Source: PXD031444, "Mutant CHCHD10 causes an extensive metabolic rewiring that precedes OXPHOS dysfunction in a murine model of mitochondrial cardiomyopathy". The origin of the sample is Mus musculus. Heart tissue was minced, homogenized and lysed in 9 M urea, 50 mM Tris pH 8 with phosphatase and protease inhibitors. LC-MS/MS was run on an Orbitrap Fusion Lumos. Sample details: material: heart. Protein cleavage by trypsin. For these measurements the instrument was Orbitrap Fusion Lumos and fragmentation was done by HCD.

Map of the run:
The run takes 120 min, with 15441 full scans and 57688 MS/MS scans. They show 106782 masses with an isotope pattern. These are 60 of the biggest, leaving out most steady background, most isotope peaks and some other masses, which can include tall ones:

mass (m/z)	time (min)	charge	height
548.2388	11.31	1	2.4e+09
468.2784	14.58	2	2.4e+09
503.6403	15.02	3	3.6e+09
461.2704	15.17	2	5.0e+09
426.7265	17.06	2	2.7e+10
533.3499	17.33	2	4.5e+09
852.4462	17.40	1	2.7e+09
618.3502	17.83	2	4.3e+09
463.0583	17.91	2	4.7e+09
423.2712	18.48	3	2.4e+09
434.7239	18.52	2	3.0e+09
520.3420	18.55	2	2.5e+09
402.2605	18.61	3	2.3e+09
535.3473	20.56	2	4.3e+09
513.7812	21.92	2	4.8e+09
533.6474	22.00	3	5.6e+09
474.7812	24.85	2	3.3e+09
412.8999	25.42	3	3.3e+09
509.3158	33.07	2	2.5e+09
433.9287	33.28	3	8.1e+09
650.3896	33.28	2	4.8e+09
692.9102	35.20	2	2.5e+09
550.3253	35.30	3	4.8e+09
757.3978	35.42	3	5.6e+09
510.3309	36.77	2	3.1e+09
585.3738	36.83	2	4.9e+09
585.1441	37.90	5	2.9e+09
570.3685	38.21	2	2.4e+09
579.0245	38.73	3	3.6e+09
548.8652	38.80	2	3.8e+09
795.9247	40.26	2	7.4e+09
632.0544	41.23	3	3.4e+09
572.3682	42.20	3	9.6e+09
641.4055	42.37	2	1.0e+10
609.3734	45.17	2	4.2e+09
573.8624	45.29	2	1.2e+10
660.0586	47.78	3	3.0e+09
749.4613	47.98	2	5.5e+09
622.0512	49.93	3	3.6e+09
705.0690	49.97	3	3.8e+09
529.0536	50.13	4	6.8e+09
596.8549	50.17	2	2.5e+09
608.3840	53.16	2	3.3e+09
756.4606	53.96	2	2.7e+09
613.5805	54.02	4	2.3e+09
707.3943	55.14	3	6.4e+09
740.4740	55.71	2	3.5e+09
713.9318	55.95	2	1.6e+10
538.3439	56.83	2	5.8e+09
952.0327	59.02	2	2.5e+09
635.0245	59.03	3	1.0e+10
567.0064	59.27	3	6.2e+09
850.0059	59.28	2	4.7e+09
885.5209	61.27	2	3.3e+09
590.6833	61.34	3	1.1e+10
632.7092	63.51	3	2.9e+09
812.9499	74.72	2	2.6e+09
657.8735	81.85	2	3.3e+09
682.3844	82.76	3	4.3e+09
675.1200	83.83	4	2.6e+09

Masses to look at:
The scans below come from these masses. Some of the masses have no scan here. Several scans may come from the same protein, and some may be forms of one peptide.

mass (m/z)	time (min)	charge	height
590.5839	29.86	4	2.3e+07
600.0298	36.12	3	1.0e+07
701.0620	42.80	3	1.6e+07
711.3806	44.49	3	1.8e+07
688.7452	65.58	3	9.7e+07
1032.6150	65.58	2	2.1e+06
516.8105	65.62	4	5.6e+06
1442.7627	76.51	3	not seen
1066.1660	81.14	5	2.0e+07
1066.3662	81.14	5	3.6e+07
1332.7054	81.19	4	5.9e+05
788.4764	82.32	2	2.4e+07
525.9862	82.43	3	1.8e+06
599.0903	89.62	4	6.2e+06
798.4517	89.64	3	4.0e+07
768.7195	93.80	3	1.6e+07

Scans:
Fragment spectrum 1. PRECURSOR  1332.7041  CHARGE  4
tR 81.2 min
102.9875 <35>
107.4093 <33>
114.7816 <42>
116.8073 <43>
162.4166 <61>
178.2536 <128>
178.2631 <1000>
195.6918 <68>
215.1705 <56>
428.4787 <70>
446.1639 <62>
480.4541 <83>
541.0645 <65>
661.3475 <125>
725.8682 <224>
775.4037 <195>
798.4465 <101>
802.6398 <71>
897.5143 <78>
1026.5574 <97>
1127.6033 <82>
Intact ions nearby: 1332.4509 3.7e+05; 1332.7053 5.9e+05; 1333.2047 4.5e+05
Candidates, best first:
#1 [+304.2071]-AFQFVETHGEVC[+57.0215]PANWTPESPTIK[+304.2071]PSPTASK[+304.2071]EYFEK[+304.2071] at M+1 (uncertain)
#2 [+304.2071]-AFQFVETHGEVC[+57.0215]PAN[+0.9840]WTPESPTIK[+304.2071]PSPTASK[+304.2071]EYFEK[+304.2071] (outside chance)
Either deamidation, or the instrument picked a heavier isotope.
Annotation (best match): 798.45 b4, 897.51 b5, 1026.56 b6, 1127.60 b7, 661.35 b9^2, 725.87 b10^2, 775.40 b11^2

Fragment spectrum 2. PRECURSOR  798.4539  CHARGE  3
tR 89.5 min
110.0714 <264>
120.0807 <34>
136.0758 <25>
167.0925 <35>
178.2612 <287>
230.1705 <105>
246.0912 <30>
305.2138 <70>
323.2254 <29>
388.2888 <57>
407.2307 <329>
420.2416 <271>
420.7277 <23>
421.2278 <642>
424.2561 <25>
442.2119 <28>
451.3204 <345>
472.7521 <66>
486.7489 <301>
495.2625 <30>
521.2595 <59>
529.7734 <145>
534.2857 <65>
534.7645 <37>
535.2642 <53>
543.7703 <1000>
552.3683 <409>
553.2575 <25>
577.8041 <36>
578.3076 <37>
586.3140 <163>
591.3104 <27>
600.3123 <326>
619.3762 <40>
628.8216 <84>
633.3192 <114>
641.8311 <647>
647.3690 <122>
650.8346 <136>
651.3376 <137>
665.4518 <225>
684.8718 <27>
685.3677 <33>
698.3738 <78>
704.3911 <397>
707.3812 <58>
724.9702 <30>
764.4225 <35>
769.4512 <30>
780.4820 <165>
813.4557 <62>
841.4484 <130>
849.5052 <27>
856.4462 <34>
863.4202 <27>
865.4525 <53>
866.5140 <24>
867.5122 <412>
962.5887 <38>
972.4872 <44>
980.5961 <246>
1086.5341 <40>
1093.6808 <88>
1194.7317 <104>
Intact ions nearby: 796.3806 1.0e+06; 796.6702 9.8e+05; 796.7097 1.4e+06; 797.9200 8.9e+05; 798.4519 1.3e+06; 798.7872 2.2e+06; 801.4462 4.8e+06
Candidates, best first:
#1 [+304.2071]-N[+0.9840]GGLGHMNITLLSDITK[+304.2071] (secure)
Annotation: 451.32 y1, 552.37 y2, 665.45 y3, 780.48 y4, 867.51 y5, 980.60 y6, 1093.68 y7, 1194.73 y8, 420.24 b1, 534.29 b3, 647.37 b4, 704.39 b5, 841.45 b6, 421.23 b6^2, 972.49 b7, 486.75 b7^2, 1086.53 b8, 543.77 b8^2, 600.31 b9^2, 650.83 b10^2, 707.38 b11^2, 849.51 y5-H2O, 962.59 y6-H2O, 534.76 b8-H2O^2, 591.31 b9-H2O^2, 641.83 b10-H2O^2, 698.37 b11-H2O^2, 619.38 a4, 813.46 a6, 246.09 int MN, 110.07 H immonium, 305.21 tag ion, 651.34 b10^2 M+1

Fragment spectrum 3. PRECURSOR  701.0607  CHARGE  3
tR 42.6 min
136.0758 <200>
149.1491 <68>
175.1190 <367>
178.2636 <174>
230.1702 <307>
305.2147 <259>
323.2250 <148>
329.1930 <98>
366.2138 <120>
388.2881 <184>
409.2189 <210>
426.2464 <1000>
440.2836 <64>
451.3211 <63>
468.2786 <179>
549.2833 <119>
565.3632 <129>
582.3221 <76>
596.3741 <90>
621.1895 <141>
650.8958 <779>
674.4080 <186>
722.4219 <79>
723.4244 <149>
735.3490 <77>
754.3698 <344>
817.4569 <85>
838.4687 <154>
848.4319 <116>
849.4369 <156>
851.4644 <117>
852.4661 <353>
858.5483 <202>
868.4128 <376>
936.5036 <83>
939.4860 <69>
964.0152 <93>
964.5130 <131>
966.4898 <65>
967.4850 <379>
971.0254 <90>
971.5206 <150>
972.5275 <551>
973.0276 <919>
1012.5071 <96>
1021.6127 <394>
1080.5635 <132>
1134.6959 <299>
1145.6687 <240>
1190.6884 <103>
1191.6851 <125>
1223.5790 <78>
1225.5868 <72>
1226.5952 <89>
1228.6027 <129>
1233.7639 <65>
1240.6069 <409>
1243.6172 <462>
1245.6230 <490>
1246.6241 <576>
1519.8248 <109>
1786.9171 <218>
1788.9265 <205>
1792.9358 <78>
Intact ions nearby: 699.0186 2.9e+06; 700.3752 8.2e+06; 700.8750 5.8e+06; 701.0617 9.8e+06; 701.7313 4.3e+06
Candidates, best first:
#1 [+304.2071]-YNGDNVIYK[+304.2071]PPGR (secure)
Annotation: 175.12 y1, 329.19 y3, 426.25 y4, 858.55 y5, 1021.61 y6, 1134.70 y7, 1233.76 y8, 674.41 y9^2, 817.46 y12^2, 468.28 b1, 582.32 b2, 754.37 b4, 868.41 b5, 967.49 b6, 1080.56 b7, 1243.62 b8, 838.47 b9^2, 409.22 y4-NH3, 1226.60 b8-NH3, 440.28 a1, 939.49 a6, 136.08 Y immonium, 305.21 tag ion
Probable second peptide in the scan: [+304.2071]-EDEGLYTIR (2+), giving 549.28 b2, 722.42 y6, 735.35 b4, 848.43 b5, 851.46 y7, 966.49 y8

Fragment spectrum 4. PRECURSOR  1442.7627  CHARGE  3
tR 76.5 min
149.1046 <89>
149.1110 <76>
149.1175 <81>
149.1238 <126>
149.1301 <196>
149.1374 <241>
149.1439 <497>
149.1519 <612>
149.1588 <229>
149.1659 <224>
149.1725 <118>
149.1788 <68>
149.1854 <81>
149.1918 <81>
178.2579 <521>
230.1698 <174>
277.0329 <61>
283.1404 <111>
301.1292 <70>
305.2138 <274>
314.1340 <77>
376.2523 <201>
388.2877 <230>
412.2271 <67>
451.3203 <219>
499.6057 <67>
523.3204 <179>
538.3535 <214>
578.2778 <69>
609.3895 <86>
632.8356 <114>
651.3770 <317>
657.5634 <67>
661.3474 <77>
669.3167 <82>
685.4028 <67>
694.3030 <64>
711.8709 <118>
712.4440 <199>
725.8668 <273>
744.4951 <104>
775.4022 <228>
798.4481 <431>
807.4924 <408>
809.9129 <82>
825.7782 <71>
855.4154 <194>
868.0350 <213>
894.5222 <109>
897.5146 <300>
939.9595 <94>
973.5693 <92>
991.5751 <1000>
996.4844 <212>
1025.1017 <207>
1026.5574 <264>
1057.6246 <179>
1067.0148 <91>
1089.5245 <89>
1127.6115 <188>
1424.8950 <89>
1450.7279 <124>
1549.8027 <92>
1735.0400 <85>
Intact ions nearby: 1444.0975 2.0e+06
Candidates, best first:
#1 [+304.2071]-AFQFVETHGEVC[+57.0215]PANWTPESPTIK[+304.2071]PSPTASK[+304.2071] (secure)
Annotation: 451.32 y1, 538.35 y2, 609.39 y3, 807.49 y5, 894.52 y6, 991.58 y7, 712.44 y8^2, 868.04 y11^2, 376.25 b1, 523.32 b2, 651.38 b3, 798.45 b4, 897.51 b5, 1026.56 b6, 1127.61 b7, 632.84 b8^2, 661.35 b9^2, 1450.73 b10, 725.87 b10^2, 1549.80 b11, 775.40 b11^2, 855.42 b12^2, 996.48 b15^2, 1089.52 b16^2, 973.57 y7-H2O, 283.14 int PAN, 301.13 int NW, 314.13 int PES, 744.50 int PTIK[+304.2071], 305.21 tag ion

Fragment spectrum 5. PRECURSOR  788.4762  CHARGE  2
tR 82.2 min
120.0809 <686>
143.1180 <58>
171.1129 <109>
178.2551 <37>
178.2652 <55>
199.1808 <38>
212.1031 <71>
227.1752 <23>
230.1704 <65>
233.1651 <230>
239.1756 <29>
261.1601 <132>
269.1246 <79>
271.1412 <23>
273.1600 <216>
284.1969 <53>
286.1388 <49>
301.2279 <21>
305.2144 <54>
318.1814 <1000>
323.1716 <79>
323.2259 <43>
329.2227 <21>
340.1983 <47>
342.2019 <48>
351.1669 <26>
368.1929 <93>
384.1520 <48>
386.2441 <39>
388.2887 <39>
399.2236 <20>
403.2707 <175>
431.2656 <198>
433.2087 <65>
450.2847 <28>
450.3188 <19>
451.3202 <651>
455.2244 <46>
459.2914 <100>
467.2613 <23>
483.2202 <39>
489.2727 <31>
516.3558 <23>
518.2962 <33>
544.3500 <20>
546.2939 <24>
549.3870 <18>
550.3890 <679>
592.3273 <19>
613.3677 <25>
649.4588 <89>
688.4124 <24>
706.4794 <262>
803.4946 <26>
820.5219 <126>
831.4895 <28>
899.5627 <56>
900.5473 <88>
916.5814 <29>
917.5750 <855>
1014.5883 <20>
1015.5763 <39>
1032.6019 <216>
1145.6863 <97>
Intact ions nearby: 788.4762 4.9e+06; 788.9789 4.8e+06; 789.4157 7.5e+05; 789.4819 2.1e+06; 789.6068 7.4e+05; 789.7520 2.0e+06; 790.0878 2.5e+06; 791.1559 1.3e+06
Candidates, best first:
#1 GLFIIDPNGVVK[+304.2071] (secure)
Annotation: 451.32 y1, 550.39 y2, 649.46 y3, 706.48 y4, 820.52 y5, 917.58 y6, 459.29 y6^2, 1032.60 y7, 1145.69 y8, 171.11 b2, 318.18 b3, 431.27 b4, 544.35 b5, 803.49 y5-NH3, 900.55 y6-NH3, 1014.59 y7-H2O, 1015.58 y7-NH3, 143.12 a2, 403.27 a4, 516.36 a5, 199.18 int II-CO, 212.10 int PN, 227.18 int II, 233.17 int LF-CO, 261.16 int LF, 269.12 int PNG, 271.14 int NGV, 342.20 int IID, 368.19 int PNGV, 384.15 int DPNG, 467.26 int PNGVV, 489.27 int FIID, 120.08 F immonium, 305.21 tag ion

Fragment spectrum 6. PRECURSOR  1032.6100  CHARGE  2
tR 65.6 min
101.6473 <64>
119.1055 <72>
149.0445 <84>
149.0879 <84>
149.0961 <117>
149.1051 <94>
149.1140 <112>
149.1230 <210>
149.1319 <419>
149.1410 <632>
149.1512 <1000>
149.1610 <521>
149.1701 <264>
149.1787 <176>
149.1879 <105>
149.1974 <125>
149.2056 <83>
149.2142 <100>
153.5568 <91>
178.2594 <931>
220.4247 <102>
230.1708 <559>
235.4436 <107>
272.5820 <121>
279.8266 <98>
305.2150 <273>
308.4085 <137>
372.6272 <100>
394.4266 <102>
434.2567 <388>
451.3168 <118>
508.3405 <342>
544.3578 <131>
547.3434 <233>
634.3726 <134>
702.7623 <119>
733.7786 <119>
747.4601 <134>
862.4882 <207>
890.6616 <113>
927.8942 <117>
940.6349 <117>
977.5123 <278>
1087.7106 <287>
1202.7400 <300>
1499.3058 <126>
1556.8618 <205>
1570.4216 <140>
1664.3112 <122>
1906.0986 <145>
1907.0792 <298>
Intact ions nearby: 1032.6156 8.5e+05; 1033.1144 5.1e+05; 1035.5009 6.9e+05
Candidates, best first:
#1 [+304.2071]-ELSLDDFK[+304.2071]GK[+304.2071] (secure)
Annotation: 451.32 y1, 508.34 y2, 940.63 y3, 1087.71 y4, 1202.74 y5, 434.26 b1, 547.34 b2, 634.37 b3, 747.46 b4, 862.49 b5, 977.51 b6, 1556.86 b8, 305.22 tag ion

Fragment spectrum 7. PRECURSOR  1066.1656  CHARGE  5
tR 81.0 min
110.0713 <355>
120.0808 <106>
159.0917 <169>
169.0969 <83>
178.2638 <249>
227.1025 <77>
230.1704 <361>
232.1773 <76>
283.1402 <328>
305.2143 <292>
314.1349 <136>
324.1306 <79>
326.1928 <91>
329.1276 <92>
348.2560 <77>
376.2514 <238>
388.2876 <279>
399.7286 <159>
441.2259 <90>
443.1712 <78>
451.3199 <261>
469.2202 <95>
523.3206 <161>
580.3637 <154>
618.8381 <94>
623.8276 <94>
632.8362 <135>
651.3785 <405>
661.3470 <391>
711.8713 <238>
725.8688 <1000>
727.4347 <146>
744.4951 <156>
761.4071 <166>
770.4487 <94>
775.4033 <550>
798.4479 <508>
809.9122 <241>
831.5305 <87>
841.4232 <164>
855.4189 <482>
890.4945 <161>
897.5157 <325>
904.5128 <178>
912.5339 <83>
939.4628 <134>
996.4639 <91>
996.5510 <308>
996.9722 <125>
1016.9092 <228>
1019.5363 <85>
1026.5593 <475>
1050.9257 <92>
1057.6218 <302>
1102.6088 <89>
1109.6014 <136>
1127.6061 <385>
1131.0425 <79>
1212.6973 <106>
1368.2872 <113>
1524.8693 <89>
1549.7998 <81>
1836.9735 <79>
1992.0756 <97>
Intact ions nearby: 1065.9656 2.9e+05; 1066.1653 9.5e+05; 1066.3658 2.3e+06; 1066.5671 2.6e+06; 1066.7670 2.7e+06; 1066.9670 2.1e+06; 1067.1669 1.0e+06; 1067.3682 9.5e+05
Against scan 4, the neutral mass is about 1000.53 Da heavier. Shared peaks include that scan's b7, b8^2, b9^2, b10^2, b11, b11^2, b12^2 and y1. Moved by the same mass, divided by the ion's charge: scan 4's y8^2 to 1212.70 (y13^2 here), y11^2 to 1368.29 (y16^2 here).
Candidates, best first:
#1 [+304.2071]-AFQFVETHGEVC[+57.0215]PANWTPESPTIK[+304.2071]PSPTASK[+304.2071]EYFEK[+304.2071] (secure)
Annotation: 451.32 y1, 580.36 y2, 727.43 y3, 890.49 y4, 1019.54 y5, 904.51 y10^2, 996.55 y12^2, 1212.70 y13^2, 1368.29 y16^2, 912.53 y16^3, 1524.87 y19^2, 1016.91 y19^3, 376.25 b1, 523.32 b2, 651.38 b3, 798.45 b4, 897.52 b5, 1026.56 b6, 1127.61 b7, 632.84 b8^2, 661.35 b9^2, 725.87 b10^2, 1549.80 b11, 775.40 b11^2, 855.42 b12^2, 939.46 b14^2, 1109.60 b7-H2O, 623.83 b8-H2O^2, 1131.04 b17-H2O^2, 348.26 a1, 770.45 a4, 169.10 int PA, 227.10 int PE, 283.14 int PAN, 314.13 int PES, 324.13 int HGE, 329.13 int C[+57.0215]PA, 443.17 int C[+57.0215]PAN, 469.22 int PANW, 744.50 int PTIK[+304.2071], 110.07 H immonium, 120.08 F immonium, 159.09 W immonium, 305.21 tag ion

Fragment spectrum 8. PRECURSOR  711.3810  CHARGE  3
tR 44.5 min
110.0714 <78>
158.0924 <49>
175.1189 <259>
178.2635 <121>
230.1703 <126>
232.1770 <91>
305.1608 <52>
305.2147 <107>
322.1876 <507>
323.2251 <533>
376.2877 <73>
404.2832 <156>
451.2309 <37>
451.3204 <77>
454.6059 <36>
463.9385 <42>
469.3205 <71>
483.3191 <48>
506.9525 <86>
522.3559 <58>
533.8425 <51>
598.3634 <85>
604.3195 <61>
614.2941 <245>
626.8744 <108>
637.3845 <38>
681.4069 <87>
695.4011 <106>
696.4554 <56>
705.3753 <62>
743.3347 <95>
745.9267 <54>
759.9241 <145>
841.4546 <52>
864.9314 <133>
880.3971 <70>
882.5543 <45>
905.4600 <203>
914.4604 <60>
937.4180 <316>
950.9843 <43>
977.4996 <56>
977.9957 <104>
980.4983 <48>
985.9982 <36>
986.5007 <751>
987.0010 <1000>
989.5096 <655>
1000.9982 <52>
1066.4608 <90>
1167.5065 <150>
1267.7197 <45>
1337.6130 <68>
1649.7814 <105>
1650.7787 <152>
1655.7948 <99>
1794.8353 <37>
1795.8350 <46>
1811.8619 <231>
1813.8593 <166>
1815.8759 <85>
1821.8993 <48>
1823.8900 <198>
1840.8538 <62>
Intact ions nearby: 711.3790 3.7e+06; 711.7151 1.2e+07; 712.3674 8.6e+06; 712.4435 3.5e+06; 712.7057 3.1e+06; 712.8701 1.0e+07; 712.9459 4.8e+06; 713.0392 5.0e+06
Candidates, best first: no peptide assigned

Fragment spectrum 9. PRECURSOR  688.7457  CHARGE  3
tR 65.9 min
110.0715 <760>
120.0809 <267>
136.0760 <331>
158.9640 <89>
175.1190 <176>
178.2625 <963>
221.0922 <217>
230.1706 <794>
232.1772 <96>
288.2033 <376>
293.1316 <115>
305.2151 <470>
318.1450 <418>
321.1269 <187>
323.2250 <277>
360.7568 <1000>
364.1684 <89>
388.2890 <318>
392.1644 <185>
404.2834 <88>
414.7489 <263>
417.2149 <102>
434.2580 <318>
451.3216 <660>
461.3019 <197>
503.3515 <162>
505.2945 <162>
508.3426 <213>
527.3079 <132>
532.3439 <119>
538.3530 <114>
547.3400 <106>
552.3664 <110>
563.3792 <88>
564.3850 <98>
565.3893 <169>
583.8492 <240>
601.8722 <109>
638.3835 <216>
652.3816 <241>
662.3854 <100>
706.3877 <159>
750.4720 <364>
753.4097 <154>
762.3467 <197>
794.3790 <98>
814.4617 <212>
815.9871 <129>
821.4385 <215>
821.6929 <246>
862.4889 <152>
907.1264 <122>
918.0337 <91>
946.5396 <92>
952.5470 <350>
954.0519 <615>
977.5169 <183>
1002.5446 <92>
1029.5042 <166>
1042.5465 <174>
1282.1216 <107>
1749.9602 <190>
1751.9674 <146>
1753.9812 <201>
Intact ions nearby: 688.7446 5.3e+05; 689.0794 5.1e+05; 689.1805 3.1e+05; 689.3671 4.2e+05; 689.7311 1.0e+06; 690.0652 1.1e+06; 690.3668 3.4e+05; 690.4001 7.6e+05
The same neutral mass as scan 6, at another charge and at about the same time. The peaks in common include that scan's b1, b2, b5, b6, y1 and y2.
Candidates, best first:
#1 [+304.2071]-ELSLDDFK[+304.2071]GK[+304.2071] (probable)
Annotation: 451.32 y1, 508.34 y2, 601.87 y5^2, 815.99 y9^2, 434.26 b1, 547.34 b2, 862.49 b5, 977.52 b6, 120.08 F immonium, 305.22 tag ion

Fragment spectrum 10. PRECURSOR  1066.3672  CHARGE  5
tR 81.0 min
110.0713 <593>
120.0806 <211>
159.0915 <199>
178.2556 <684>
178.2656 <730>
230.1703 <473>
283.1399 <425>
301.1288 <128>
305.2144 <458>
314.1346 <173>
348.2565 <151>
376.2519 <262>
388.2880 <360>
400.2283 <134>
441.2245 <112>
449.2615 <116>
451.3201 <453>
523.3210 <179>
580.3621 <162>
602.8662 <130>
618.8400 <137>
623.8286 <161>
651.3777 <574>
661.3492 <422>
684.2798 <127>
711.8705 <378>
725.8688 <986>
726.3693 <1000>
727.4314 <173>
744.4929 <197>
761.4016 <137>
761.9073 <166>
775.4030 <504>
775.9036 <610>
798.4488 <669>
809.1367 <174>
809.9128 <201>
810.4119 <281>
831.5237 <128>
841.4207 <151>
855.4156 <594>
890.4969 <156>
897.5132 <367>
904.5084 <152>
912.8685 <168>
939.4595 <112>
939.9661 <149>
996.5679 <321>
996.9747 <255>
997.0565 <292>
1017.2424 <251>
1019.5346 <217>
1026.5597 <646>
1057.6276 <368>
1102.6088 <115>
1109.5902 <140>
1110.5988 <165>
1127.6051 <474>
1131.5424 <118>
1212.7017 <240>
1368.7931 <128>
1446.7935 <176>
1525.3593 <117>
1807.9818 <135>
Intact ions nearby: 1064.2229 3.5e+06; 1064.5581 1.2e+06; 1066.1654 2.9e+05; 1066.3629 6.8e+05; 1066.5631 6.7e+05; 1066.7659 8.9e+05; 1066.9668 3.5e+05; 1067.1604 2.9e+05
Candidates, best first:
#1 [+304.2071]-AFQFVETHGEVC[+57.0215]PANWTPESPTIK[+304.2071]PSPTASK[+304.2071]EYFEK[+304.2071] at M+1 (uncertain)
#2 [+304.2071]-AFQFVETHGEVC[+57.0215]PAN[+0.9840]WTPESPTIK[+304.2071]PSPTASK[+304.2071]EYFEK[+304.2071] (outside chance)
Either deamidation, or the instrument picked a heavier isotope.
Annotation (best match): 451.32 y1, 580.36 y2, 727.43 y3, 890.50 y4, 1019.53 y5, 904.51 y10^2, 1212.70 y13^2, 376.25 b1, 523.32 b2, 651.38 b3, 798.45 b4, 897.51 b5, 1026.56 b6, 1127.61 b7, 661.35 b9^2, 725.87 b10^2, 775.40 b11^2, 855.42 b12^2, 939.46 b14^2, 1109.59 b7-H2O, 623.83 b8-H2O^2, 1131.54 b17-NH3^2, 348.26 a1, 283.14 int PAN, 301.13 int NW, 314.13 int PES, 744.49 int PTIK[+304.2071], 110.07 H immonium, 120.08 F immonium, 159.09 W immonium, 305.21 tag ion, 726.37 b10^2 M+1, 775.90 b11^2 M+1, 939.97 b14^2 M+1, 1110.60 b7-H2O M+1

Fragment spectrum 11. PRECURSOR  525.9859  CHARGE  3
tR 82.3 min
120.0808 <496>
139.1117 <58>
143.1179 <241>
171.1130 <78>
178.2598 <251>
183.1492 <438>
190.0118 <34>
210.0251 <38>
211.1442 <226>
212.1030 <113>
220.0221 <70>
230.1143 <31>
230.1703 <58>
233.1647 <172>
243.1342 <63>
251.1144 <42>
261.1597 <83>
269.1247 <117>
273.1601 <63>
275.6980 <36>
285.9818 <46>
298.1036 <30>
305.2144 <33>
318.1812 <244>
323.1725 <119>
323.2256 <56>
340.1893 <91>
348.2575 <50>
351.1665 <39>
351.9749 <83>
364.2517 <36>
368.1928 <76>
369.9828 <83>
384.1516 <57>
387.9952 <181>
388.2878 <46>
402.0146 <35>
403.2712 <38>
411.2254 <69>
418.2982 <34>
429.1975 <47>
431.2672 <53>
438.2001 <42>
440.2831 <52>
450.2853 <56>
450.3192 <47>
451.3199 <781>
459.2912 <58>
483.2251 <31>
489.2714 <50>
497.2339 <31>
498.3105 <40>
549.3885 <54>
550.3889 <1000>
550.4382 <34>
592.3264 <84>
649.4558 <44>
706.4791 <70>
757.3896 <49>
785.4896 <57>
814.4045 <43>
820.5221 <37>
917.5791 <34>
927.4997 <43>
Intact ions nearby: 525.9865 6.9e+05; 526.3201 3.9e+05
The same neutral mass as scan 5, in a different charge state and at about the same time. Shared peaks include scan 5's b4, y1, y2, y3, y4, y5, y6 and y6^2.
Candidates, best first:
#1 GLFIIDPNGVVK[+304.2071] (secure)
Annotation: 451.32 y1, 550.39 y2, 275.70 y2^2, 649.46 y3, 706.48 y4, 820.52 y5, 917.58 y6, 459.29 y6^2, 171.11 b2, 318.18 b3, 431.27 b4, 927.50 b9, 143.12 a2, 403.27 a4, 212.10 int PN, 233.16 int LF-CO, 261.16 int LF, 269.12 int PNG, 368.19 int PNGV, 384.15 int DPNG, 489.27 int FIID, 120.08 F immonium, 305.21 tag ion

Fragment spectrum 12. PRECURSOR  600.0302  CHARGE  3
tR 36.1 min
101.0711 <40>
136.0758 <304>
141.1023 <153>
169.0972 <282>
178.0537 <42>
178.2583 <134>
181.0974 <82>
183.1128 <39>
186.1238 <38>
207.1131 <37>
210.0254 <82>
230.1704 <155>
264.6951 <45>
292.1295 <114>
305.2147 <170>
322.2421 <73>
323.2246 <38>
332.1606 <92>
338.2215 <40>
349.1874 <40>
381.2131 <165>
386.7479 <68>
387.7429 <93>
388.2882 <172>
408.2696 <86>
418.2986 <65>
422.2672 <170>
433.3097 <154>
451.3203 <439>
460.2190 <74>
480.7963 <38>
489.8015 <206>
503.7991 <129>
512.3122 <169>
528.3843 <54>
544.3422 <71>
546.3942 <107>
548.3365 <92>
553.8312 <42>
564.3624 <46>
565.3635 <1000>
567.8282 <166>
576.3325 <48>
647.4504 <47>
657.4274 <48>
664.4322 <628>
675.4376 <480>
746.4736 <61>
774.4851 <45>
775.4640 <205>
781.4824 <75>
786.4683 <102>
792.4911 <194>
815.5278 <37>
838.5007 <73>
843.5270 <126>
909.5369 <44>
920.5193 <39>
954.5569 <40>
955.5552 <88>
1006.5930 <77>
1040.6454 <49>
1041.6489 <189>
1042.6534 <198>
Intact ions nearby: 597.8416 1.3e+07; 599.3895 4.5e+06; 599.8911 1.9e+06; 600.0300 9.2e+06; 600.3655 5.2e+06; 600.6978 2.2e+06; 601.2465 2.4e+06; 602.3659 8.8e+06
Candidates, best first:
#1 [+304.2071]-IVASSAMGLVNK[+304.2071] (probable)
Annotation: 451.32 y1, 565.36 y2, 664.43 y3, 418.30 b1, 675.44 b4, 433.31 y1-H2O, 548.34 y2-NH3, 657.43 b4-H2O, 305.21 tag ion

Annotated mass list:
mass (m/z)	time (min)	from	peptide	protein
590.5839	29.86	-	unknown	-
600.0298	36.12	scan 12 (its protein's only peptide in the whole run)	[+304.2071]-IVASSAMGLVNK[+304.2071]	Ash1l (rests on one peptide)
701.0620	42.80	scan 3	[+304.2071]-YNGDNVIYK[+304.2071]PPGR	Erp44
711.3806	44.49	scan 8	unknown	-
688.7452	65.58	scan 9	[+304.2071]-ELSLDDFK[+304.2071]GK[+304.2071]	Prdx3
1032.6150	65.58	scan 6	[+304.2071]-ELSLDDFK[+304.2071]GK[+304.2071]	Prdx3
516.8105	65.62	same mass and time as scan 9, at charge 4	[+304.2071]-ELSLDDFK[+304.2071]GK[+304.2071]	Prdx3
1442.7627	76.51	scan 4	[+304.2071]-AFQFVETHGEVC[+57.0215]PANWTPESPTIK[+304.2071]PSPTASK[+304.2071]	Prdx3
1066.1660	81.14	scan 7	[+304.2071]-AFQFVETHGEVC[+57.0215]PANWTPESPTIK[+304.2071]PSPTASK[+304.2071]EYFEK[+304.2071]	Prdx3
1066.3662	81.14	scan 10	[+304.2071]-AFQFVETHGEVC[+57.0215]PANWTPESPTIK[+304.2071]PSPTASK[+304.2071]EYFEK[+304.2071] at M+1 (uncertain)	Prdx3
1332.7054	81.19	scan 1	[+304.2071]-AFQFVETHGEVC[+57.0215]PANWTPESPTIK[+304.2071]PSPTASK[+304.2071]EYFEK[+304.2071] at M+1 (uncertain)	Prdx3, if the peptide is right
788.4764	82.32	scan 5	GLFIIDPNGVVK[+304.2071]	Prdx3
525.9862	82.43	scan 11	GLFIIDPNGVVK[+304.2071]	Prdx3
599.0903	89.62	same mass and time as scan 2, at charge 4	[+304.2071]-N[+0.9840]GGLGHMNITLLSDITK[+304.2071]	Prdx3
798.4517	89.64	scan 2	[+304.2071]-N[+0.9840]GGLGHMNITLLSDITK[+304.2071]	Prdx3
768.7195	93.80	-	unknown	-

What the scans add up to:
- Scans 2, 4, 5, 6, 7, 9, 10 and 11: 5 peptides of Thioredoxin-dependent peroxide reductase, mitochondrial (Prdx3, P20108). These scans cover residues 85-94, 151-167, 186-197 and 219-254 of its 257 residues. Scan 1 may belong here too.